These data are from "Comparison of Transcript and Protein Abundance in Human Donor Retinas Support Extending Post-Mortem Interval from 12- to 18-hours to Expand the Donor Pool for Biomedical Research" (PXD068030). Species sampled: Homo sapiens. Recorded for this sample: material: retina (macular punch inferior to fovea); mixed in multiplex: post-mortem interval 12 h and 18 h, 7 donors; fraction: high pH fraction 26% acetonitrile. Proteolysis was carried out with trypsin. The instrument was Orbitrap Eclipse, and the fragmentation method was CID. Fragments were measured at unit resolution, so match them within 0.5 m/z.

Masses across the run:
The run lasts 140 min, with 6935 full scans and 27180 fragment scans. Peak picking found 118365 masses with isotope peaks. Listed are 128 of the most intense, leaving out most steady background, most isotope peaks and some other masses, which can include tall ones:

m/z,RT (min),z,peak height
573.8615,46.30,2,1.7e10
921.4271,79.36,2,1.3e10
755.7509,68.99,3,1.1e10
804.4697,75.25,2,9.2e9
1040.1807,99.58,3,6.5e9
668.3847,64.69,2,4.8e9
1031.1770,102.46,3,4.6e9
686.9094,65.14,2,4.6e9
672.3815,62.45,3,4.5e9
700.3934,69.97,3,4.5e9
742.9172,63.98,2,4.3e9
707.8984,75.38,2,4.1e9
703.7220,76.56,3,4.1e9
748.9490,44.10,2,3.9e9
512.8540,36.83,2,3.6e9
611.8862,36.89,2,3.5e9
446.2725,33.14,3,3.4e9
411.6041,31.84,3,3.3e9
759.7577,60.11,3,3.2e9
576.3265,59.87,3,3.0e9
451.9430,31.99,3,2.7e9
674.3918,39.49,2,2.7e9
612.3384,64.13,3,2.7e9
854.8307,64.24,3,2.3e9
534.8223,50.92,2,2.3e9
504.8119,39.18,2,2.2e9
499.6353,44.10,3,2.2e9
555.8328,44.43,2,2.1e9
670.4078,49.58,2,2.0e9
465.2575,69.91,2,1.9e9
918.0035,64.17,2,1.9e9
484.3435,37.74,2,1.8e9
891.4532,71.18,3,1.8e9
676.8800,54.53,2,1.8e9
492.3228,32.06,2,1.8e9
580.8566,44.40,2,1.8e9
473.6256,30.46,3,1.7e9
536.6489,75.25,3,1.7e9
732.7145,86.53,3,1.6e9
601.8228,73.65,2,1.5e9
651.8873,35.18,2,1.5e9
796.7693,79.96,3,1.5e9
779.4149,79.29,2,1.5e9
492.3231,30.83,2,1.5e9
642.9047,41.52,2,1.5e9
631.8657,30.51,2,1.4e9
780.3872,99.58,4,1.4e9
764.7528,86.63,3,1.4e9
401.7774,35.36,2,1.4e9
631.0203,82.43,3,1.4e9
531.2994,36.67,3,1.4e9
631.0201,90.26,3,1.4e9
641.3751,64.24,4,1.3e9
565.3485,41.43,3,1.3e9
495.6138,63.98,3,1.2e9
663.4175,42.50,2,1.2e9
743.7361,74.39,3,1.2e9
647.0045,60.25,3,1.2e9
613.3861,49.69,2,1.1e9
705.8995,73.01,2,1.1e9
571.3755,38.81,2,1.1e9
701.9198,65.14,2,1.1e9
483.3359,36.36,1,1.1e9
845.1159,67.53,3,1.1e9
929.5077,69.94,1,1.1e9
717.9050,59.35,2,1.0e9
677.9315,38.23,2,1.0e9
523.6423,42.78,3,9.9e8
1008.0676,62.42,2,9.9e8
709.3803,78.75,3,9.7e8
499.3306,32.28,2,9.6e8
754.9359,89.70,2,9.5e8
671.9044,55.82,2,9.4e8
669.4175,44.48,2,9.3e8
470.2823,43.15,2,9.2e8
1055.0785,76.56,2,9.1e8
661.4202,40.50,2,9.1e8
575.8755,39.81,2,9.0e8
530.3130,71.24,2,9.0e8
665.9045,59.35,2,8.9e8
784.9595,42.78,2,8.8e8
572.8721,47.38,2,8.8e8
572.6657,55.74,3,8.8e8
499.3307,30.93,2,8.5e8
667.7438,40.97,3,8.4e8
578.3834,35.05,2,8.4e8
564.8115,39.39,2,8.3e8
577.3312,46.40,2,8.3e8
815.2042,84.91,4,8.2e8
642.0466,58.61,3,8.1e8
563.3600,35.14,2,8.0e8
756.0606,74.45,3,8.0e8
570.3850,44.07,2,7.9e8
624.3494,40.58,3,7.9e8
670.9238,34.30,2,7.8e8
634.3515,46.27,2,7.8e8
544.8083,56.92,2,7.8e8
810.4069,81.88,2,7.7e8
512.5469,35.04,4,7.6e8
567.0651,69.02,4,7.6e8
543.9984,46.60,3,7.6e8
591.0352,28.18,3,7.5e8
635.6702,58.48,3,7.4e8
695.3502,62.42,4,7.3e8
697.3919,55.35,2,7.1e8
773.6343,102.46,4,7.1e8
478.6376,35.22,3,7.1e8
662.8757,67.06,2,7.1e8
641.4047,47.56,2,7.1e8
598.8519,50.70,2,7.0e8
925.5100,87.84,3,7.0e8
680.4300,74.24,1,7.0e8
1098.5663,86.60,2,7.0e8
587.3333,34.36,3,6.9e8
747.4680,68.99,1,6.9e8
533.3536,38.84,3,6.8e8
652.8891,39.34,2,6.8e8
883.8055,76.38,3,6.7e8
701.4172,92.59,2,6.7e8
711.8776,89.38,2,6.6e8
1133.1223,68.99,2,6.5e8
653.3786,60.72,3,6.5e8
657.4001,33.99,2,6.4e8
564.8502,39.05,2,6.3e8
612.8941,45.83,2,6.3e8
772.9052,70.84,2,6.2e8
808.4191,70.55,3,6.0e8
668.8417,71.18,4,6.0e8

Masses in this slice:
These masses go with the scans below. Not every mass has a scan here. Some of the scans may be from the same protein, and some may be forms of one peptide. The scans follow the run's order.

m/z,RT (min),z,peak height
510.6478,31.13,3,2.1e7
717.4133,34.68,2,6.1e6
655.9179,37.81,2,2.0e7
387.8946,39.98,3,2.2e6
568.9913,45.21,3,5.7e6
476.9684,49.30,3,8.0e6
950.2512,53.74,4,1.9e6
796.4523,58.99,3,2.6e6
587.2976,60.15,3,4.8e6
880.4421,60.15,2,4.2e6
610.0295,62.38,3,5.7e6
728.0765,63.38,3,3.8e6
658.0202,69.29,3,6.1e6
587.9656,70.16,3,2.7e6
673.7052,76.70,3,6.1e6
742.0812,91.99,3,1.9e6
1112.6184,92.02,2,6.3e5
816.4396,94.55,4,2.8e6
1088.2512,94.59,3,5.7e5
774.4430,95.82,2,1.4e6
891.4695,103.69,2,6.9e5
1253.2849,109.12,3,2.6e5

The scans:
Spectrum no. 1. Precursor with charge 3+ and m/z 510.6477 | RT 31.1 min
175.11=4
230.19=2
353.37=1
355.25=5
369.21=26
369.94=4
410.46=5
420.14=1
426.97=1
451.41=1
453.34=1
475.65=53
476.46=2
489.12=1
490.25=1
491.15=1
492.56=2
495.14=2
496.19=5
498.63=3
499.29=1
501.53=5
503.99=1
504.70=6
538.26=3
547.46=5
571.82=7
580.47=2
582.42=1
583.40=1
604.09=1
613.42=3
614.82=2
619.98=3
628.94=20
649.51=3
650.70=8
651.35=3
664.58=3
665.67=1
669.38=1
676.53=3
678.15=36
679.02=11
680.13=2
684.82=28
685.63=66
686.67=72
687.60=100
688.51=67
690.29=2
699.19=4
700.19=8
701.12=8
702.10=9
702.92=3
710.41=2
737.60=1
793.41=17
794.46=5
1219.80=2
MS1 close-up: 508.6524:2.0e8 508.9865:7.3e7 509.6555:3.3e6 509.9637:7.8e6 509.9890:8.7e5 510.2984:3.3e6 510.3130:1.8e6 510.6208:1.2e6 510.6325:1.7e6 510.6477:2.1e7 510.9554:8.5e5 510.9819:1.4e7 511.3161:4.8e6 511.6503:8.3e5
Rank 1: [TMTpro]-K[TMTpro]DGSFIVR
Reliability: 45%
Close rivals: [TMTpro]-K[TMTpro]DGSFLVR, 45%
I/L variants: identical fragment masses.
Marked peaks, assuming the first:
175.11=4 "y1"
230.19=2 "?"
353.37=1 "?"
355.25=5 "?"
369.21=26 "y3-18 or b1^2+"
369.94=4 "?"
410.46=5 "?"
420.14=1 "?"
426.97=1 "?"
451.41=1 "?"
453.34=1 "?"
475.65=53 "?"
476.46=2 "?"
489.12=1 "?"
490.25=1 "?"
491.15=1 "?"
492.56=2 "?"
495.14=2 "?"
496.19=5 "?"
498.63=3 "?"
499.29=1 "?"
501.53=5 "?"
503.99=1 "?"
504.70=6 "parent-18^3+"
538.26=3 "?"
547.46=5 "?"
571.82=7 "?"
580.47=2 "?"
582.42=1 "?"
583.40=1 "?"
604.09=1 "?"
613.42=3 "?"
614.82=2 "?"
619.98=3 "b6-18^2+"
628.94=20 "b6^2+"
649.51=3 "?"
650.70=8 "?"
651.35=3 "?"
664.58=3 "?"
665.67=1 "?"
669.38=1 "?"
676.53=3 "?"
678.15=36 "y6 or b7^2+"
679.02=11 "?"
680.13=2 "?"
684.82=28 "?"
685.63=66 "?"
686.67=72 "?"
687.60=100 "?"
688.51=67 "?"
690.29=2 "?"
699.19=4 "?"
700.19=8 "?"
701.12=8 "?"
702.10=9 "?"
702.92=3 "?"
710.41=2 "?"
737.60=1 "?"
793.41=17 "y7"
794.46=5 "y7 isotope"
1219.80=2 "?"

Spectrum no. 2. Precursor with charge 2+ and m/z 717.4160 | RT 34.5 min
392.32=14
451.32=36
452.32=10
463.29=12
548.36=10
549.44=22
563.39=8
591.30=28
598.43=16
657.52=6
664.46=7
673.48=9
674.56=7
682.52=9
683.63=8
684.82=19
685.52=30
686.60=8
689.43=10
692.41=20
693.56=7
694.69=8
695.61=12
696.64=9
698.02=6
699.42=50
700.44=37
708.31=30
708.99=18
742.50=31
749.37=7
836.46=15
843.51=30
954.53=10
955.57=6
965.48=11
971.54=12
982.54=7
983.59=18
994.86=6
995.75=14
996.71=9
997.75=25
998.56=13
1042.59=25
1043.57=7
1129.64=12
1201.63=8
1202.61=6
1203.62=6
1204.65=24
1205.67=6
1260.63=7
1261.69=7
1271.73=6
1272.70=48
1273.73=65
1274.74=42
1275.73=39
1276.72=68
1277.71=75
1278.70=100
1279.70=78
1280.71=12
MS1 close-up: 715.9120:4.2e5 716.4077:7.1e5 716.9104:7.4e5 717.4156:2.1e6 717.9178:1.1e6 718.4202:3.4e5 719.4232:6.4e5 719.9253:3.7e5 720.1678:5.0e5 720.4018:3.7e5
Rank 1: [TMTpro]-SAQTGSFK[TMTpro]
Reliability: 99%
Marked peaks:
392.32=14 "b1"
451.32=36 "y1"
452.32=10 "y1 isotope"
463.29=12 "b2"
548.36=10 "?"
549.44=22 "?"
563.39=8 "a3"
591.30=28 "b3"
598.43=16 "y2"
657.52=6 "?"
664.46=7 "a4"
673.48=9 "?"
674.56=7 "?"
682.52=9 "?"
683.63=8 "?"
684.82=19 "?"
685.52=30 "y3"
686.60=8 "y3 isotope"
689.43=10 "?"
692.41=20 "b4"
693.56=7 "b4 isotope"
694.69=8 "?"
695.61=12 "?"
696.64=9 "?"
698.02=6 "?"
699.42=50 "?"
700.44=37 "?"
708.31=30 "parent-18^2+"
708.99=18 "?"
742.50=31 "y4"
749.37=7 "b5"
836.46=15 "b6"
843.51=30 "y5"
954.53=10 "y6-17"
955.57=6 "?"
965.48=11 "b7-18"
971.54=12 "y6"
982.54=7 "?"
983.59=18 "b7"
994.86=6 "?"
995.75=14 "?"
996.71=9 "?"
997.75=25 "?"
998.56=13 "?"
1042.59=25 "y7"
1043.57=7 "y7 isotope"
1129.64=12 "?"
1201.63=8 "?"
1202.61=6 "?"
1203.62=6 "?"
1204.65=24 "?"
1205.67=6 "?"
1260.63=7 "?"
1261.69=7 "?"
1271.73=6 "?"
1272.70=48 "?"
1273.73=65 "?"
1274.74=42 "?"
1275.73=39 "?"
1276.72=68 "?"
1277.71=75 "?"
1278.70=100 "?"
1279.70=78 "?"
1280.71=12 "?"

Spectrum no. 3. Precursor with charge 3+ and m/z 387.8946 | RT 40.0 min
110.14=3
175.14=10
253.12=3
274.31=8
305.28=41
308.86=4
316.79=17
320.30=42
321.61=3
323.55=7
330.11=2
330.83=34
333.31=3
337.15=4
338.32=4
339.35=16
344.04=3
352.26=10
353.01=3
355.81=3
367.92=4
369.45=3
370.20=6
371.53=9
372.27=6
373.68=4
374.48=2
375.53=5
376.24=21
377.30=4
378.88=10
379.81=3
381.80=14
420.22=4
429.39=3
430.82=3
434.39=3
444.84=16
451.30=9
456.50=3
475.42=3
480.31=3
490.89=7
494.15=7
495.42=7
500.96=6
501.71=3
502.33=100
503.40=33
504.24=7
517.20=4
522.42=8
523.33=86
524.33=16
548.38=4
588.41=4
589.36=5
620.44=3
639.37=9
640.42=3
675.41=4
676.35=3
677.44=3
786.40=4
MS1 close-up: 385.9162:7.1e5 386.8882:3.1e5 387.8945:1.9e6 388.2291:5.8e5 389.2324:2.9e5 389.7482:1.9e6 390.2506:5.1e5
Rank 1: [TMTpro]-AFHDLVR
Reliability: 95%
Marked peaks:
110.14=3 "Imm-H"
175.14=10 "y1"
253.12=3 "?"
274.31=8 "?"
305.28=41 "?"
308.86=4 "?"
316.79=17 "?"
320.30=42 "y5^2+"
321.61=3 "?"
323.55=7 "?"
330.11=2 "?"
330.83=34 "b3^2+"
333.31=3 "?"
337.15=4 "?"
338.32=4 "?"
339.35=16 "?"
344.04=3 "?"
352.26=10 "?"
353.01=3 "?"
355.81=3 "?"
367.92=4 "?"
369.45=3 "?"
370.20=6 "?"
371.53=9 "?"
372.27=6 "?"
373.68=4 "?"
374.48=2 "?"
375.53=5 "?"
376.24=21 "b1"
377.30=4 "b1 isotope"
378.88=10 "?"
379.81=3 "?"
381.80=14 "parent-18^3+"
420.22=4 "?"
429.39=3 "?"
430.82=3 "?"
434.39=3 "?"
444.84=16 "b5^2+"
451.30=9 "?"
456.50=3 "?"
475.42=3 "?"
480.31=3 "?"
490.89=7 "?"
494.15=7 "?"
495.42=7 "a2"
500.96=6 "?"
501.71=3 "?"
502.33=100 "y4"
503.40=33 "y4 isotope"
504.24=7 "?"
517.20=4 "?"
522.42=8 "?"
523.33=86 "b2"
524.33=16 "b2 isotope"
548.38=4 "?"
588.41=4 "?"
589.36=5 "?"
620.44=3 "?"
639.37=9 "y5"
640.42=3 "y5 isotope"
675.41=4 "?"
676.35=3 "?"
677.44=3 "?"
786.40=4 "y6"

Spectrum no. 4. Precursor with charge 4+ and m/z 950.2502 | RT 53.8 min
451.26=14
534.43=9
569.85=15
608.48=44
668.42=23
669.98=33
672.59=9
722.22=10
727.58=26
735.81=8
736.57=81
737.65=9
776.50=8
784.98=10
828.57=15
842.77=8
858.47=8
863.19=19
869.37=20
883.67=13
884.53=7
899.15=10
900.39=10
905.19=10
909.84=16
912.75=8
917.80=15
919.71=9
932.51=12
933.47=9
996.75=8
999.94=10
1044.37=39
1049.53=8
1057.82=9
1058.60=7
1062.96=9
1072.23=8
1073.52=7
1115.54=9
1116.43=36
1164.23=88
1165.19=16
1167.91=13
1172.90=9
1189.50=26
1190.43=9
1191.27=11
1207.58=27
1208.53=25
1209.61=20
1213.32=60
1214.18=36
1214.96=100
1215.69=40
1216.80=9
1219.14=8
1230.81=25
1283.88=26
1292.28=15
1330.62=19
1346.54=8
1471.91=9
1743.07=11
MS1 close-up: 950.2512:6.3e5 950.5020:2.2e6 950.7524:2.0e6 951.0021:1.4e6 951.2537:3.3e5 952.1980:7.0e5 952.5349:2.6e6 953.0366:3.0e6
Rank 1: [TMTpro]-FTDK[TMTpro]DQQPSGSEGEDDDAEAALK[TMTpro]K[TMTpro]
Reliability: 99%
Marked peaks:
451.26=14 "y1"
534.43=9 "y4^2+"
569.85=15 "y5^2+"
608.48=44 "b5^2+"
668.42=23 "b3"
669.98=33 "y7^2+"
672.59=9 "b6^2+"
722.22=10 "?"
727.58=26 "y8^2+ or b7-18^2+"
735.81=8 "?"
736.57=81 "b7^2+"
737.65=9 "?"
776.50=8 "?"
784.98=10 "b8^2+ or y9^2+"
828.57=15 "b9^2+"
842.77=8 "y10^2+"
858.47=8 "?"
863.19=19 "?"
869.37=20 "?"
883.67=13 "y2"
884.53=7 "y2 isotope"
899.15=10 "?"
900.39=10 "y20^3+ or b11^2+"
905.19=10 "?"
909.84=16 "?"
912.75=8 "?"
917.80=15 "?"
919.71=9 "?"
932.51=12 "?"
933.47=9 "?"
996.75=8 "y3"
999.94=10 "y13^2+"
1044.37=39 "y21^3+"
1049.53=8 "?"
1057.82=9 "?"
1058.60=7 "?"
1062.96=9 "?"
1072.23=8 "y15^2+"
1073.52=7 "?"
1115.54=9 "y16^2+ or b15^2+"
1116.43=36 "y23^3+"
1164.23=88 "y17^2+"
1165.19=16 "?"
1167.91=13 "?"
1172.90=9 "b16^2+"
1189.50=26 "?"
1190.43=9 "?"
1191.27=11 "?"
1207.58=27 "?"
1208.53=25 "?"
1209.61=20 "?"
1213.32=60 "?"
1214.18=36 "?"
1214.96=100 "?"
1215.69=40 "b5"
1216.80=9 "b5 isotope"
1219.14=8 "y18-18^2+"
1230.81=25 "b17^2+"
1283.88=26 "?"
1292.28=15 "y19^2+"
1330.62=19 "b19^2+"
1346.54=8 "?"
1471.91=9 "b7"
1743.07=11 "?"

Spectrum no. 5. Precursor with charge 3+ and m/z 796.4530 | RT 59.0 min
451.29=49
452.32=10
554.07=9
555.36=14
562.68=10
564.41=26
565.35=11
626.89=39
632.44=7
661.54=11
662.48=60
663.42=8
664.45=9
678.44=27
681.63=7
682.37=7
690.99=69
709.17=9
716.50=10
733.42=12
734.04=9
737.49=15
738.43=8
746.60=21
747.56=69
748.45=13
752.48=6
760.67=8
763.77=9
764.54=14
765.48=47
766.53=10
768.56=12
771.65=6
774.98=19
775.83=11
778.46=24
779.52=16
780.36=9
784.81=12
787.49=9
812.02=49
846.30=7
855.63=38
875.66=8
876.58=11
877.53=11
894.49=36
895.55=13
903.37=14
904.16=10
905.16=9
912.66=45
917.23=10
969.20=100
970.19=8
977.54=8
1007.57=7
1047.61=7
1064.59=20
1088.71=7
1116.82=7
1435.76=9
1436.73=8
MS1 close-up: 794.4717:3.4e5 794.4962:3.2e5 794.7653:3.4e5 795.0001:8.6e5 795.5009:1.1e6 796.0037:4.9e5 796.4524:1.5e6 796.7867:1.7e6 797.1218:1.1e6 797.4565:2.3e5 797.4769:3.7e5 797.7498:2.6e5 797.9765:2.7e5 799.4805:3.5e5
Rank 1: [TMTpro]-IHPLETEQAGLESNLK[TMTpro]
Reliability: 99%
Marked peaks:
451.29=49 "y1"
452.32=10 "y1 isotope"
554.07=9 "?"
555.36=14 "b2"
562.68=10 "?"
564.41=26 "y2"
565.35=11 "y2 isotope"
626.89=39 "b8^2+"
632.44=7 "y9^2+"
661.54=11 "?"
662.48=60 "b9^2+"
663.42=8 "?"
664.45=9 "?"
678.44=27 "y3"
681.63=7 "?"
682.37=7 "?"
690.99=69 "b10^2+"
709.17=9 "?"
716.50=10 "?"
733.42=12 "?"
734.04=9 "?"
737.49=15 "a4"
738.43=8 "?"
746.60=21 "?"
747.56=69 "y11^2+ or b11^2+"
748.45=13 "?"
752.48=6 "?"
760.67=8 "?"
763.77=9 "?"
764.54=14 "?"
765.48=47 "y4 or b4"
766.53=10 "?"
768.56=12 "?"
771.65=6 "?"
774.98=19 "?"
775.83=11 "?"
778.46=24 "?"
779.52=16 "?"
780.36=9 "?"
784.81=12 "?"
787.49=9 "?"
812.02=49 "y12^2+ or b12^2+"
846.30=7 "?"
855.63=38 "b13^2+"
875.66=8 "?"
876.58=11 "b5-18 or y5-18"
877.53=11 "y5-17 or b5-17"
894.49=36 "y5 or b5"
895.55=13 "?"
903.37=14 "?"
904.16=10 "?"
905.16=9 "?"
912.66=45 "b14^2+"
917.23=10 "y14^2+"
969.20=100 "b15^2+"
970.19=8 "?"
977.54=8 "b6-18"
1007.57=7 "y6"
1047.61=7 "y7-17"
1064.59=20 "y7"
1088.71=7 "?"
1116.82=7 "?"
1435.76=9 "?"
1436.73=8 "?"

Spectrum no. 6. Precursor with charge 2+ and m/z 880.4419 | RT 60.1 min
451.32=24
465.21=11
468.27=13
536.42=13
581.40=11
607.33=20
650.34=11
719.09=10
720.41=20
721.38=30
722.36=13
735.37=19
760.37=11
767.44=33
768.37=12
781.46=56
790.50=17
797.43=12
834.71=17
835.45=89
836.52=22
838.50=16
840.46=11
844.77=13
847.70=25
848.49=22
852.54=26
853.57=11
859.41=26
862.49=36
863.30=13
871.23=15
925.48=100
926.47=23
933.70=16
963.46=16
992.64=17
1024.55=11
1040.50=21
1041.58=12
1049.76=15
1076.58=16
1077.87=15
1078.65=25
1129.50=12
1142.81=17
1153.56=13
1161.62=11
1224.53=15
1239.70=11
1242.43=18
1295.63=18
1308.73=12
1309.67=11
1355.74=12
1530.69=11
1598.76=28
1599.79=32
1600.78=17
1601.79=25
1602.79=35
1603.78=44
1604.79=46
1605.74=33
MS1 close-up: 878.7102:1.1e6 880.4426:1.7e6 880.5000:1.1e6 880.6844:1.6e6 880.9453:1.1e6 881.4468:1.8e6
Rank 1: [TMTpro]-C[Carbamidomethyl]AALDGAIYC[Carbamidomethyl]VSR
Reliability: 99%
Marked peaks:
451.32=24 "?"
465.21=11 "b1"
468.27=13 "?"
536.42=13 "b2"
581.40=11 "?"
607.33=20 "b3"
650.34=11 "?"
719.09=10 "?"
720.41=20 "b4"
721.38=30 "?"
722.36=13 "?"
735.37=19 "?"
760.37=11 "?"
767.44=33 "?"
768.37=12 "?"
781.46=56 "?"
790.50=17 "?"
797.43=12 "y6"
834.71=17 "?"
835.45=89 "b5"
836.52=22 "b5 isotope"
838.50=16 "?"
840.46=11 "?"
844.77=13 "?"
847.70=25 "?"
848.49=22 "?"
852.54=26 "?"
853.57=11 "?"
859.41=26 "?"
862.49=36 "?"
863.30=13 "?"
871.23=15 "?"
925.48=100 "y8"
926.47=23 "y8 isotope"
933.70=16 "?"
963.46=16 "b7"
992.64=17 "?"
1024.55=11 "?"
1040.50=21 "y9"
1041.58=12 "y9 isotope"
1049.76=15 "?"
1076.58=16 "b8"
1077.87=15 "?"
1078.65=25 "?"
1129.50=12 "?"
1142.81=17 "?"
1153.56=13 "y10"
1161.62=11 "?"
1224.53=15 "y11"
1239.70=11 "b9"
1242.43=18 "?"
1295.63=18 "y12"
1308.73=12 "?"
1309.67=11 "?"
1355.74=12 "?"
1530.69=11 "?"
1598.76=28 "?"
1599.79=32 "?"
1600.78=17 "?"
1601.79=25 "?"
1602.79=35 "?"
1603.78=44 "?"
1604.79=46 "?"
1605.74=33 "?"

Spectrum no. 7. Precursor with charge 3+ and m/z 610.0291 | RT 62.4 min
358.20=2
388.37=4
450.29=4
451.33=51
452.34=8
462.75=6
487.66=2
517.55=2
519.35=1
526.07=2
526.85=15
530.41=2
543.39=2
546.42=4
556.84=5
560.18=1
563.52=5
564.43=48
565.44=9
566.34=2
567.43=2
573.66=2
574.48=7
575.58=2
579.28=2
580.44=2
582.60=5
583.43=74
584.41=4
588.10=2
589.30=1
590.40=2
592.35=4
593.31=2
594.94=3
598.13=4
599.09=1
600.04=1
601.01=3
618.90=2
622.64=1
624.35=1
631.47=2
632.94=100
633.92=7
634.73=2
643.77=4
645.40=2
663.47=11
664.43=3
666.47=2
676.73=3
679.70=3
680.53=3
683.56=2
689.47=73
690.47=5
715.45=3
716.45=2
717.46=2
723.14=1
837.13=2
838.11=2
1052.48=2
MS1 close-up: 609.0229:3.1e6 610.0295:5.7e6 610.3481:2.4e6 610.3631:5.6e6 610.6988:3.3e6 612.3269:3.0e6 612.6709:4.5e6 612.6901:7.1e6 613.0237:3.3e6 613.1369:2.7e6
Rank 1: [TMTpro]-TIM[Oxidation]EEQLVLK[TMTpro]
Reliability: 99%
Marked peaks:
358.20=2 "?"
388.37=4 "?"
450.29=4 "?"
451.33=51 "y1"
452.34=8 "y1 isotope"
462.75=6 "b5^2+"
487.66=2 "?"
517.55=2 "?"
519.35=1 "?"
526.07=2 "?"
526.85=15 "b6^2+"
530.41=2 "?"
543.39=2 "?"
546.42=4 "y2-18"
556.84=5 "?"
560.18=1 "?"
563.52=5 "?"
564.43=48 "y2"
565.44=9 "y2 isotope"
566.34=2 "?"
567.43=2 "?"
573.66=2 "?"
574.48=7 "?"
575.58=2 "?"
579.28=2 "?"
580.44=2 "?"
582.60=5 "?"
583.43=74 "b7^2+"
584.41=4 "?"
588.10=2 "?"
589.30=1 "?"
590.40=2 "?"
592.35=4 "?"
593.31=2 "?"
594.94=3 "?"
598.13=4 "?"
599.09=1 "?"
600.04=1 "?"
601.01=3 "?"
618.90=2 "?"
622.64=1 "?"
624.35=1 "?"
631.47=2 "?"
632.94=100 "b8^2+"
633.92=7 "?"
634.73=2 "?"
643.77=4 "?"
645.40=2 "?"
663.47=11 "y3"
664.43=3 "y3 isotope"
666.47=2 "?"
676.73=3 "?"
679.70=3 "?"
680.53=3 "?"
683.56=2 "?"
689.47=73 "b9^2+"
690.47=5 "?"
715.45=3 "?"
716.45=2 "?"
717.46=2 "?"
723.14=1 "?"
837.13=2 "?"
838.11=2 "?"
1052.48=2 "b6"

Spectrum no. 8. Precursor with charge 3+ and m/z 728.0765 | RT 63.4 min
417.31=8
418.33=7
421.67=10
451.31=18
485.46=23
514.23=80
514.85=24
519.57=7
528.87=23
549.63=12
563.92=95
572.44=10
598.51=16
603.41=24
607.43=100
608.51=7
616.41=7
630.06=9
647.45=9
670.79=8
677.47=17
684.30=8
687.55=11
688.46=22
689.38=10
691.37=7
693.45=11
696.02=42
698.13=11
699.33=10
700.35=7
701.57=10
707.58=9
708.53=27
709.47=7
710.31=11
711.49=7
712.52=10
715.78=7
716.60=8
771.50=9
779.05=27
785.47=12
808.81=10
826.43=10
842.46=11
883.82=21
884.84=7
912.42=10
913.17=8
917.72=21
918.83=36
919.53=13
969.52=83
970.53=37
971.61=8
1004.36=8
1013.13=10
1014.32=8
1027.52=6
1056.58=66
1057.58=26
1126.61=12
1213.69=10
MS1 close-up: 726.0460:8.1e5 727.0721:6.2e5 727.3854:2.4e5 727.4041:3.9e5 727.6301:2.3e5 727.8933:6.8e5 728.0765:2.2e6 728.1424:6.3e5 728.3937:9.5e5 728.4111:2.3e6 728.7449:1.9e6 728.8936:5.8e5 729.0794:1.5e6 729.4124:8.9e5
Rank 1: [TMTpro]-LGGAPAAQGVSPSPSAILER
Reliability: 99%
Marked peaks:
417.31=8 "y3"
418.33=7 "b1"
421.67=10 "?"
451.31=18 "?"
485.46=23 "y9^2+"
514.23=80 "?"
514.85=24 "?"
519.57=7 "?"
528.87=23 "y10^2+"
549.63=12 "?"
563.92=95 "b10^2+"
572.44=10 "?"
598.51=16 "b11-18^2+ or y12-17^2+"
603.41=24 "b4"
607.43=100 "?"
608.51=7 "?"
616.41=7 "?"
630.06=9 "?"
647.45=9 "?"
670.79=8 "y13^2+"
677.47=17 "?"
684.30=8 "?"
687.55=11 "?"
688.46=22 "y6"
689.38=10 "y6 isotope"
691.37=7 "?"
693.45=11 "?"
696.02=42 "?"
698.13=11 "?"
699.33=10 "?"
700.35=7 "?"
701.57=10 "?"
707.58=9 "?"
708.53=27 "?"
709.47=7 "?"
710.31=11 "?"
711.49=7 "?"
712.52=10 "?"
715.78=7 "?"
716.60=8 "?"
771.50=9 "b6"
779.05=27 "?"
785.47=12 "y7"
808.81=10 "?"
826.43=10 "y17^2+"
842.46=11 "b7"
883.82=21 "b17^2+"
884.84=7 "?"
912.42=10 "?"
913.17=8 "?"
917.72=21 "?"
918.83=36 "?"
919.53=13 "?"
969.52=83 "y9"
970.53=37 "?"
971.61=8 "?"
1004.36=8 "?"
1013.13=10 "?"
1014.32=8 "?"
1027.52=6 "b9"
1056.58=66 "y10"
1057.58=26 "y10 isotope"
1126.61=12 "b10"
1213.69=10 "b11"

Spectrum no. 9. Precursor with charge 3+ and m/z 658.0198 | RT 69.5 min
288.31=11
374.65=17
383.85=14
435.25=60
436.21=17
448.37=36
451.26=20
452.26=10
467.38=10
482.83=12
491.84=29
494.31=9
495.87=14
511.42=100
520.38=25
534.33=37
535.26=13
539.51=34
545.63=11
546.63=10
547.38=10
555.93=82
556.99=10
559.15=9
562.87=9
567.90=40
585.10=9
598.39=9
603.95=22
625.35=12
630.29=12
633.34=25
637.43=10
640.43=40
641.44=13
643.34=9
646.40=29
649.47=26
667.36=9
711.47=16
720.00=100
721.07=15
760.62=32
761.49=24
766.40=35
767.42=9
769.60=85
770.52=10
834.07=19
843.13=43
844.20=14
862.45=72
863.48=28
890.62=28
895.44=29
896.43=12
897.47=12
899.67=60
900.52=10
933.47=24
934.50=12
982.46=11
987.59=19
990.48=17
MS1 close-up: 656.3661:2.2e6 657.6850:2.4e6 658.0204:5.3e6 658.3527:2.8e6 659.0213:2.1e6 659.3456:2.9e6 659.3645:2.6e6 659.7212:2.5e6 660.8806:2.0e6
Rank 1: [TMTpro]-FQSVESGANN[Deamidated]VVFIR
Reliability: 60%
Close rivals: [TMTpro]-FQSVESGAN[Deamidated]NVVFIR, 35%
Positional isomers that this scan does not fully resolve.
Marked peaks, assuming the first:
288.31=11 "y2"
374.65=17 "?"
383.85=14 "?"
435.25=60 "y3"
436.21=17 "y3 isotope"
448.37=36 "?"
451.26=20 "?"
452.26=10 "?"
467.38=10 "y8^2+"
482.83=12 "?"
491.84=29 "?"
494.31=9 "?"
495.87=14 "y9^2+"
511.42=100 "b7-18^2+"
520.38=25 "b7^2+"
534.33=37 "y4"
535.26=13 "y4 isotope"
539.51=34 "y10^2+"
545.63=11 "?"
546.63=10 "?"
547.38=10 "?"
555.93=82 "b8^2+"
556.99=10 "?"
559.15=9 "?"
562.87=9 "?"
567.90=40 "?"
585.10=9 "?"
598.39=9 "?"
603.95=22 "y11^2+ or b9-18^2+"
625.35=12 "?"
630.29=12 "?"
633.34=25 "y5"
637.43=10 "?"
640.43=40 "?"
641.44=13 "?"
643.34=9 "?"
646.40=29 "?"
649.47=26 "?"
667.36=9 "b3"
711.47=16 "?"
720.00=100 "b11^2+"
721.07=15 "?"
760.62=32 "y14^2+ or b12-18^2+"
761.49=24 "?"
766.40=35 "b4"
767.42=9 "b4 isotope"
769.60=85 "b12^2+"
770.52=10 "?"
834.07=19 "b13-18^2+"
843.13=43 "b13^2+"
844.20=14 "?"
862.45=72 "y7"
863.48=28 "y7 isotope"
890.62=28 "b14-18^2+"
895.44=29 "b5"
896.43=12 "b5 isotope"
897.47=12 "?"
899.67=60 "b14^2+"
900.52=10 "?"
933.47=24 "y8"
934.50=12 "y8 isotope"
982.46=11 "b6"
987.59=19 "?"
990.48=17 "y9"

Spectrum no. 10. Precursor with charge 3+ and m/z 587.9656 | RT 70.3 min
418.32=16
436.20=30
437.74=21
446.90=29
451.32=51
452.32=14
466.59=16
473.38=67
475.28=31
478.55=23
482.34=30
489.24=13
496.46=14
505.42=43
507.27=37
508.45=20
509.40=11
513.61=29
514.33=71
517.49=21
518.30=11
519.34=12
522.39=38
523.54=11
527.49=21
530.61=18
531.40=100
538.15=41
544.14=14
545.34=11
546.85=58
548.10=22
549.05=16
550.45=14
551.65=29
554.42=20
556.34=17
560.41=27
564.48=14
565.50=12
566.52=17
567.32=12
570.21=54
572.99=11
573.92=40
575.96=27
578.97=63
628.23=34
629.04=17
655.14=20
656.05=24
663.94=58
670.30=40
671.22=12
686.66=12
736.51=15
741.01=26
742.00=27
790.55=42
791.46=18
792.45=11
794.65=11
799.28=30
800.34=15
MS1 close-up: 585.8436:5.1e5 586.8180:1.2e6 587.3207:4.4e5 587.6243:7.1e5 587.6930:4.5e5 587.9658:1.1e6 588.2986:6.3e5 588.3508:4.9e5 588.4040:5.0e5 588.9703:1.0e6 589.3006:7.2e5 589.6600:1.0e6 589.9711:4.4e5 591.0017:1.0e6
Rank 1: [TMTpro]-LIEMTAEYAC[Carbamidomethyl]TR
Reliability: 99%
Marked peaks:
418.32=16 "b1"
436.20=30 "y3"
437.74=21 "?"
446.90=29 "?"
451.32=51 "?"
452.32=14 "?"
466.59=16 "?"
473.38=67 "?"
475.28=31 "?"
478.55=23 "?"
482.34=30 "b6^2+"
489.24=13 "y4-18"
496.46=14 "?"
505.42=43 "?"
507.27=37 "y4"
508.45=20 "?"
509.40=11 "?"
513.61=29 "?"
514.33=71 "?"
517.49=21 "?"
518.30=11 "?"
519.34=12 "?"
522.39=38 "?"
523.54=11 "?"
527.49=21 "?"
530.61=18 "?"
531.40=100 "b2"
538.15=41 "?"
544.14=14 "?"
545.34=11 "?"
546.85=58 "b7^2+"
548.10=22 "?"
549.05=16 "?"
550.45=14 "?"
551.65=29 "?"
554.42=20 "?"
556.34=17 "?"
560.41=27 "?"
564.48=14 "?"
565.50=12 "?"
566.52=17 "?"
567.32=12 "?"
570.21=54 "?"
572.99=11 "?"
573.92=40 "?"
575.96=27 "?"
578.97=63 "?"
628.23=34 "b8^2+"
629.04=17 "?"
655.14=20 "?"
656.05=24 "?"
663.94=58 "b9^2+"
670.30=40 "y5"
671.22=12 "y5 isotope"
686.66=12 "?"
736.51=15 "?"
741.01=26 "?"
742.00=27 "?"
790.55=42 "?"
791.46=18 "?"
792.45=11 "?"
794.65=11 "?"
799.28=30 "y6"
800.34=15 "y6 isotope"

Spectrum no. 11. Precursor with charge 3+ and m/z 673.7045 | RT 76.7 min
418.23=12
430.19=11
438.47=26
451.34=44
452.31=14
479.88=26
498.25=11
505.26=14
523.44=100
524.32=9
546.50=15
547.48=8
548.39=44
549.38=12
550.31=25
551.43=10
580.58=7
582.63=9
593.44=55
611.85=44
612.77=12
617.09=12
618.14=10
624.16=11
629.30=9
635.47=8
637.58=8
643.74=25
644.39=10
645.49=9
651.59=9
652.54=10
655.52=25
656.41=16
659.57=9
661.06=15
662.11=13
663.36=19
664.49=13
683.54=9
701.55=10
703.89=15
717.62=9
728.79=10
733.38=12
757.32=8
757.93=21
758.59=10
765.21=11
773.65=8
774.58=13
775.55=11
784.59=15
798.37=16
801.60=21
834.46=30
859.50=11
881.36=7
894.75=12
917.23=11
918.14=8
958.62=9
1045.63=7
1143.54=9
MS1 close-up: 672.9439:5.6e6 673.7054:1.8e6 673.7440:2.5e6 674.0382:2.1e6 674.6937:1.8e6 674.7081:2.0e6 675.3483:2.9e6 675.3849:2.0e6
Rank 1: [TMTpro]-LQLEAVNITDLSENR
Reliability: 90%
Marked peaks:
418.23=12 "y3 or b1"
430.19=11 "?"
438.47=26 "?"
451.34=44 "?"
452.31=14 "?"
479.88=26 "?"
498.25=11 "?"
505.26=14 "y4"
523.44=100 "?"
524.32=9 "?"
546.50=15 "b2"
547.48=8 "?"
548.39=44 "?"
549.38=12 "?"
550.31=25 "?"
551.43=10 "?"
580.58=7 "?"
582.63=9 "?"
593.44=55 "b8^2+"
611.85=44 "?"
612.77=12 "?"
617.09=12 "?"
618.14=10 "?"
624.16=11 "?"
629.30=9 "?"
635.47=8 "?"
637.58=8 "?"
643.74=25 "?"
644.39=10 "?"
645.49=9 "?"
651.59=9 "?"
652.54=10 "?"
655.52=25 "?"
656.41=16 "?"
659.57=9 "b3"
661.06=15 "?"
662.11=13 "?"
663.36=19 "?"
664.49=13 "?"
683.54=9 "?"
701.55=10 "b10^2+"
703.89=15 "?"
717.62=9 "?"
728.79=10 "?"
733.38=12 "y6"
757.32=8 "?"
757.93=21 "b11^2+"
758.59=10 "?"
765.21=11 "?"
773.65=8 "?"
774.58=13 "?"
775.55=11 "?"
784.59=15 "?"
798.37=16 "?"
801.60=21 "y14^2+ or b12^2+"
834.46=30 "y7"
859.50=11 "b5"
881.36=7 "?"
894.75=12 "?"
917.23=11 "?"
918.14=8 "?"
958.62=9 "b6"
1045.63=7 "?"
1143.54=9 "?"

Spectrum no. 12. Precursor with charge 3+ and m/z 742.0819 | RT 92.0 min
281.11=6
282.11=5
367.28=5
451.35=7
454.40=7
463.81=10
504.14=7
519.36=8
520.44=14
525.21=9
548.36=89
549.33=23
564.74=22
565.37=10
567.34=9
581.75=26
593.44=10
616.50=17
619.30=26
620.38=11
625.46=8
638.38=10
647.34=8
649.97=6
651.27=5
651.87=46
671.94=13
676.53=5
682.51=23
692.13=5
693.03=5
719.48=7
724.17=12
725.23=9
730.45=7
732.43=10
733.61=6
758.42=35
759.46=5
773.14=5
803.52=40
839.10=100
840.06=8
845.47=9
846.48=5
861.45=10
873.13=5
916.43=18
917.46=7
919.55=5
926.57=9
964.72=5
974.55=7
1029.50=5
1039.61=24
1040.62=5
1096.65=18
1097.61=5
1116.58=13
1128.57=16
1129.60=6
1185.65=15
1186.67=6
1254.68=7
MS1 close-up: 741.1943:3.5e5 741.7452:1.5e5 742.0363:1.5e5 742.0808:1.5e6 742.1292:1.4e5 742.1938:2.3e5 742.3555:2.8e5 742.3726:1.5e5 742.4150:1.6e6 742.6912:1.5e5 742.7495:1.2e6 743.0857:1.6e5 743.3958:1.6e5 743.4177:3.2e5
Rank 1: [TMTpro]-APDGLPALGPGLELAPFER
Reliability: 99%
Marked peaks:
281.11=6 "?"
282.11=5 "?"
367.28=5 "?"
451.35=7 "y3"
454.40=7 "?"
463.81=10 "b7^2+"
504.14=7 "?"
519.36=8 "?"
520.44=14 "b8^2+"
525.21=9 "?"
548.36=89 "y4"
549.33=23 "y4 isotope"
564.74=22 "y10^2+"
565.37=10 "?"
567.34=9 "?"
581.75=26 "?"
593.44=10 "y11^2+"
616.50=17 "?"
619.30=26 "y5"
620.38=11 "y5 isotope"
625.46=8 "?"
638.38=10 "?"
647.34=8 "?"
649.97=6 "y12^2+"
651.27=5 "?"
651.87=46 "?"
671.94=13 "?"
676.53=5 "y13-18^2+"
682.51=23 "b12^2+"
692.13=5 "?"
693.03=5 "?"
719.48=7 "?"
724.17=12 "?"
725.23=9 "?"
730.45=7 "a5"
732.43=10 "y6"
733.61=6 "?"
758.42=35 "b5"
759.46=5 "b5 isotope"
773.14=5 "?"
803.52=40 "b14^2+"
839.10=100 "b15^2+"
840.06=8 "?"
845.47=9 "?"
846.48=5 "?"
861.45=10 "y7"
873.13=5 "?"
916.43=18 "?"
917.46=7 "?"
919.55=5 "?"
926.57=9 "b7"
964.72=5 "?"
974.55=7 "y8"
1029.50=5 "?"
1039.61=24 "b8"
1040.62=5 "b8 isotope"
1096.65=18 "b9"
1097.61=5 "b9 isotope"
1116.58=13 "?"
1128.57=16 "y10"
1129.60=6 "y10 isotope"
1185.65=15 "y11"
1186.67=6 "y11 isotope"
1254.68=7 "?"

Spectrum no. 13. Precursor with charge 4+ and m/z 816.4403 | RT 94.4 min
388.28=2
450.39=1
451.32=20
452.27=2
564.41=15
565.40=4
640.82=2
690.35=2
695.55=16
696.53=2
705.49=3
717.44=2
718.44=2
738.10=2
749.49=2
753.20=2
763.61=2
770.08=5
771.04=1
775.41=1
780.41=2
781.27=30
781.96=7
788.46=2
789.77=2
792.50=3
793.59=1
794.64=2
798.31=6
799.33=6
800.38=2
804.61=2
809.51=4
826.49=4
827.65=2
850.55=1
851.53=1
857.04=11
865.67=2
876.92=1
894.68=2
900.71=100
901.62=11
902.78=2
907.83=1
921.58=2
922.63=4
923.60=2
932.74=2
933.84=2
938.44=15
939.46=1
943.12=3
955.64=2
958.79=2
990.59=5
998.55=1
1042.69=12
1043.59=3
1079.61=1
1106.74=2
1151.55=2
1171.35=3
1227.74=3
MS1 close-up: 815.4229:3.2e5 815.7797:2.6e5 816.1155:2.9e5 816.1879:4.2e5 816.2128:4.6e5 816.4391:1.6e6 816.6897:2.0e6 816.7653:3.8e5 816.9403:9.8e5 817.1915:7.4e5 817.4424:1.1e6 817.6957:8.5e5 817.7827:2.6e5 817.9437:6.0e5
Rank 1: [TMTpro]-VMDVTGDEEEEIK[TMTpro]QEINMLK[TMTpro]
Reliability: 99%
Marked peaks:
388.28=2 "?"
450.39=1 "?"
451.32=20 "y1"
452.27=2 "y1 isotope"
564.41=15 "y2"
565.40=4 "y2 isotope"
640.82=2 "?"
690.35=2 "?"
695.55=16 "y3"
696.53=2 "y3 isotope"
705.49=3 "b10^2+"
717.44=2 "?"
718.44=2 "?"
738.10=2 "?"
749.49=2 "b4"
753.20=2 "?"
763.61=2 "?"
770.08=5 "b11^2+"
771.04=1 "?"
775.41=1 "?"
780.41=2 "?"
781.27=30 "?"
781.96=7 "?"
788.46=2 "?"
789.77=2 "?"
792.50=3 "y4-17"
793.59=1 "y4-17 isotope"
794.64=2 "?"
798.31=6 "?"
799.33=6 "?"
800.38=2 "?"
804.61=2 "?"
809.51=4 "y4"
826.49=4 "b12^2+"
827.65=2 "?"
850.55=1 "?"
851.53=1 "?"
857.04=11 "?"
865.67=2 "?"
876.92=1 "?"
894.68=2 "?"
900.71=100 "b18^3+"
901.62=11 "?"
902.78=2 "?"
907.83=1 "?"
921.58=2 "?"
922.63=4 "y5"
923.60=2 "y5 isotope"
932.74=2 "?"
933.84=2 "?"
938.44=15 "?"
939.46=1 "?"
943.12=3 "?"
955.64=2 "?"
958.79=2 "?"
990.59=5 "?"
998.55=1 "?"
1042.69=12 "b13^2+"
1043.59=3 "?"
1079.61=1 "?"
1106.74=2 "b14^2+"
1151.55=2 "?"
1171.35=3 "b15^2+"
1227.74=3 "b16^2+"

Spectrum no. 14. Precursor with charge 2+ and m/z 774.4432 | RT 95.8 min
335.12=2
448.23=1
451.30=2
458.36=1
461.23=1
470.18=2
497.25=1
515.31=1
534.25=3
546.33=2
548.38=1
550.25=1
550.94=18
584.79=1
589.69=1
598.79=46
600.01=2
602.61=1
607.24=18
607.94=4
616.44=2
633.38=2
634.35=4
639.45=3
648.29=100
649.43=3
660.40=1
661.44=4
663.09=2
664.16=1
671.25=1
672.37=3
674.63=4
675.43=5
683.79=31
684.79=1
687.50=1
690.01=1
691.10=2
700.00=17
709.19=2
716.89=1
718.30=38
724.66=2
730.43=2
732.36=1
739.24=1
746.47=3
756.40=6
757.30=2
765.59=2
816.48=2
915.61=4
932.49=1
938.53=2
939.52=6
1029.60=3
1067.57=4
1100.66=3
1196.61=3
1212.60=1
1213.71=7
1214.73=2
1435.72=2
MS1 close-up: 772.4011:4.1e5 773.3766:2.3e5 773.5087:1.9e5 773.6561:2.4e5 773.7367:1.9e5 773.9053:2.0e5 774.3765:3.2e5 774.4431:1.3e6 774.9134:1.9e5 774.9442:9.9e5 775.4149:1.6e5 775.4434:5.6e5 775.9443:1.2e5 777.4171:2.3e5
Rank 1: [TMTpro]-VLVAEVNALQGM
Reliability: 99%
Marked peaks:
335.12=2 "?"
448.23=1 "?"
451.30=2 "?"
458.36=1 "?"
461.23=1 "?"
470.18=2 "?"
497.25=1 "?"
515.31=1 "?"
534.25=3 "?"
546.33=2 "?"
548.38=1 "?"
550.25=1 "?"
550.94=18 "?"
584.79=1 "?"
589.69=1 "?"
598.79=46 "?"
600.01=2 "?"
602.61=1 "?"
607.24=18 "?"
607.94=4 "?"
616.44=2 "?"
633.38=2 "y6"
634.35=4 "?"
639.45=3 "?"
648.29=100 "?"
649.43=3 "?"
660.40=1 "?"
661.44=4 "?"
663.09=2 "?"
664.16=1 "?"
671.25=1 "?"
672.37=3 "?"
674.63=4 "?"
675.43=5 "?"
683.79=31 "?"
684.79=1 "?"
687.50=1 "?"
690.01=1 "?"
691.10=2 "?"
700.00=17 "?"
709.19=2 "?"
716.89=1 "?"
718.30=38 "?"
724.66=2 "?"
730.43=2 "?"
732.36=1 "?"
739.24=1 "?"
746.47=3 "?"
756.40=6 "?"
757.30=2 "?"
765.59=2 "parent-18^2+"
816.48=2 "?"
915.61=4 "b6"
932.49=1 "?"
938.53=2 "?"
939.52=6 "?"
1029.60=3 "b7"
1067.57=4 "?"
1100.66=3 "b8"
1196.61=3 "b9-17"
1212.60=1 "?"
1213.71=7 "b9"
1214.73=2 "b9 isotope"
1435.72=2 "?"

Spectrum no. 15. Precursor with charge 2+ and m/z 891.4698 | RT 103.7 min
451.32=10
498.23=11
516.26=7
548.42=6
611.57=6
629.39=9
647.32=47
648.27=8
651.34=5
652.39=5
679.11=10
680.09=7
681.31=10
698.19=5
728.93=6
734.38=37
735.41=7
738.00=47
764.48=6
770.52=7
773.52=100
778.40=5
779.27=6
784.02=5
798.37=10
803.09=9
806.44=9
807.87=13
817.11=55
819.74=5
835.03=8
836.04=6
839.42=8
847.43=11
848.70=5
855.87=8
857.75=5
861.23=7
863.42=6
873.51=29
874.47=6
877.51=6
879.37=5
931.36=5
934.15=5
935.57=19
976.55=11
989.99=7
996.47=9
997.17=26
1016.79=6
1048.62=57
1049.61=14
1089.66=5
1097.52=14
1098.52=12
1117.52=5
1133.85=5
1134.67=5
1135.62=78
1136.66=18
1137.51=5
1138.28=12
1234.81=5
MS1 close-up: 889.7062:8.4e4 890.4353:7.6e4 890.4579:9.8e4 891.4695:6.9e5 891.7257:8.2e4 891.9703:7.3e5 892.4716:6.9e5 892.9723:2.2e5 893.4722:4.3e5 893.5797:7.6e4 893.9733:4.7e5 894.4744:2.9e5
Rank 1: [TMTpro]-TWTLELSPELASM
Reliability: 90%
Marked peaks:
451.32=10 "?"
498.23=11 "?"
516.26=7 "?"
548.42=6 "?"
611.57=6 "?"
629.39=9 "y6-18"
647.32=47 "y6"
648.27=8 "y6 isotope"
651.34=5 "?"
652.39=5 "?"
679.11=10 "?"
680.09=7 "?"
681.31=10 "?"
698.19=5 "?"
728.93=6 "?"
734.38=37 "y7"
735.41=7 "y7 isotope"
738.00=47 "?"
764.48=6 "?"
770.52=7 "?"
773.52=100 "?"
778.40=5 "?"
779.27=6 "?"
784.02=5 "?"
798.37=10 "?"
803.09=9 "?"
806.44=9 "b4"
807.87=13 "?"
817.11=55 "?"
819.74=5 "?"
835.03=8 "?"
836.04=6 "?"
839.42=8 "?"
847.43=11 "y8"
848.70=5 "?"
855.87=8 "?"
857.75=5 "?"
861.23=7 "?"
863.42=6 "?"
873.51=29 "?"
874.47=6 "?"
877.51=6 "?"
879.37=5 "?"
931.36=5 "?"
934.15=5 "?"
935.57=19 "b5"
976.55=11 "y9"
989.99=7 "?"
996.47=9 "?"
997.17=26 "?"
1016.79=6 "?"
1048.62=57 "b6"
1049.61=14 "b6 isotope"
1089.66=5 "y10"
1097.52=14 "?"
1098.52=12 "?"
1117.52=5 "?"
1133.85=5 "?"
1134.67=5 "?"
1135.62=78 "b7"
1136.66=18 "b7 isotope"
1137.51=5 "?"
1138.28=12 "?"
1234.81=5 "?"

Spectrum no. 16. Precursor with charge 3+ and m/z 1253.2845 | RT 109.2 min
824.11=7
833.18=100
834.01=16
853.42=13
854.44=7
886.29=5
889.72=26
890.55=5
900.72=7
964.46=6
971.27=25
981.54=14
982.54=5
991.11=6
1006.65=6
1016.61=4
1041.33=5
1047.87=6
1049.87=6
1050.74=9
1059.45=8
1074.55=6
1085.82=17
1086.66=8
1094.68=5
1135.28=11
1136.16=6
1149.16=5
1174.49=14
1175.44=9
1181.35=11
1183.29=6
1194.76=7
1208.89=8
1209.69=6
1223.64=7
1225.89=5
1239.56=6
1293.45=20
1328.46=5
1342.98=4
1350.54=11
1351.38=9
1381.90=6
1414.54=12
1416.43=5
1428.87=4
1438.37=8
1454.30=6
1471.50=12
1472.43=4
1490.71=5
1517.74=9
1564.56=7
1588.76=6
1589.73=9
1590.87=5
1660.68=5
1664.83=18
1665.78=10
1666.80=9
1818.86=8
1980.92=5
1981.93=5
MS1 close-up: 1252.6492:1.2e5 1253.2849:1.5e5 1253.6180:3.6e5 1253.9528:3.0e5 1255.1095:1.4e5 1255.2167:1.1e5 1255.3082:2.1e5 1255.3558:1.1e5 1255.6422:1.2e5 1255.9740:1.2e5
Rank 1: TESSLNWLQDPAFVASAYIPESLGSLQGDDDK[TMTpro]
Reliability: 99%
Marked peaks:
824.11=7 "?"
833.18=100 "y13^2+"
834.01=16 "?"
853.42=13 "y5"
854.44=7 "y5 isotope"
886.29=5 "?"
889.72=26 "y14^2+"
890.55=5 "?"
900.72=7 "?"
964.46=6 "y6-17"
971.27=25 "y15^2+"
981.54=14 "y6"
982.54=5 "y6 isotope"
991.11=6 "b18^2+"
1006.65=6 "y16^2+"
1016.61=4 "?"
1041.33=5 "?"
1047.87=6 "?"
1049.87=6 "?"
1050.74=9 "?"
1059.45=8 "b9"
1074.55=6 "?"
1085.82=17 "y18^2+"
1086.66=8 "?"
1094.68=5 "y7"
1135.28=11 "y19^2+"
1136.16=6 "?"
1149.16=5 "?"
1174.49=14 "b10"
1175.44=9 "b10 isotope"
1181.35=11 "y8"
1183.29=6 "?"
1194.76=7 "?"
1208.89=8 "y20^2+"
1209.69=6 "?"
1223.64=7 "?"
1225.89=5 "?"
1239.56=6 "?"
1293.45=20 "?"
1328.46=5 "?"
1342.98=4 "?"
1350.54=11 "y23^2+"
1351.38=9 "?"
1381.90=6 "?"
1414.54=12 "y24^2+"
1416.43=5 "?"
1428.87=4 "?"
1438.37=8 "?"
1454.30=6 "?"
1471.50=12 "?"
1472.43=4 "?"
1490.71=5 "?"
1517.74=9 "?"
1564.56=7 "?"
1588.76=6 "b14"
1589.73=9 "?"
1590.87=5 "?"
1660.68=5 "?"
1664.83=18 "y13"
1665.78=10 "y13 isotope"
1666.80=9 "?"
1818.86=8 "?"
1980.92=5 "b18"
1981.93=5 "b18 isotope"

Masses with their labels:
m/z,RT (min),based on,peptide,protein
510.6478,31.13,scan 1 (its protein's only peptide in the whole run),[TMTpro]-K[TMTpro]DGSFIVR (I or L uncertain),INPP5D (or a close relative) (rests on one peptide)
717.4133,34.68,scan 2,[TMTpro]-SAQTGSFK[TMTpro],ATP5MG (or a close relative)
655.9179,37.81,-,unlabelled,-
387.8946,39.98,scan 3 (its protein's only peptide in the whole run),[TMTpro]-AFHDLVR,MRAS (rests on one peptide)
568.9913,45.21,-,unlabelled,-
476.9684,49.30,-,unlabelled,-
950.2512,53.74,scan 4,[TMTpro]-FTDK[TMTpro]DQQPSGSEGEDDDAEAALK[TMTpro]K[TMTpro],THUMPD1
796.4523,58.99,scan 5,[TMTpro]-IHPLETEQAGLESNLK[TMTpro],DYNC2H1
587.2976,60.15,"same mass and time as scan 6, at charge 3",[TMTpro]-C[Carbamidomethyl]AALDGAIYC[Carbamidomethyl]VSR,KBTBD11
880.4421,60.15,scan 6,[TMTpro]-C[Carbamidomethyl]AALDGAIYC[Carbamidomethyl]VSR,KBTBD11
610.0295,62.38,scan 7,[TMTpro]-TIM[Oxidation]EEQLVLK[TMTpro],ACAD9
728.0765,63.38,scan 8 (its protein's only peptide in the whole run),[TMTpro]-LGGAPAAQGVSPSPSAILER,SRCIN1 (rests on one peptide)
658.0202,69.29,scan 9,[TMTpro]-FQSVESGANN[Deamidated]VVFIR (site uncertain),THUMPD1
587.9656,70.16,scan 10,[TMTpro]-LIEMTAEYAC[Carbamidomethyl]TR,ACAD9
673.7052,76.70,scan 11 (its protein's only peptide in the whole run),[TMTpro]-LQLEAVNITDLSENR,IL1RN (rests on one peptide)
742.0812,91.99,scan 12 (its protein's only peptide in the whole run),[TMTpro]-APDGLPALGPGLELAPFER,MANEAL (rests on one peptide)
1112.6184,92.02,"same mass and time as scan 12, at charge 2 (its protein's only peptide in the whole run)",[TMTpro]-APDGLPALGPGLELAPFER,MANEAL (rests on one peptide)
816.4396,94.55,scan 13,[TMTpro]-VMDVTGDEEEEIK[TMTpro]QEINMLK[TMTpro],TNIK
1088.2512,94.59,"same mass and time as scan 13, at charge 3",[TMTpro]-VMDVTGDEEEEIK[TMTpro]QEINMLK[TMTpro],TNIK
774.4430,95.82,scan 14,[TMTpro]-VLVAEVNALQGM,NUP205
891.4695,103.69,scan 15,[TMTpro]-TWTLELSPELASM,NUP205
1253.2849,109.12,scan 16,TESSLNWLQDPAFVASAYIPESLGSLQGDDDK[TMTpro],SEMA4B

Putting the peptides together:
- Scans 4 and 9: 2 peptides of THUMP domain-containing protein 1 (THUMPD1, Q9NXG2). These scans cover residues 78-101 and 117-131 of its 353 residues.
- Scans 7 and 10: 2 peptides of Complex I assembly factor ACAD9, mitochondrial (ACAD9, Q9H845). These scans cover residues 318-329 and 522-531 of its 621 residues.
- Scans 14 and 15: 2 peptides of Nuclear pore complex protein Nup205 (NUP205, Q92621). These scans cover residues 157-169 and 1235-1246 of its 2012 residues.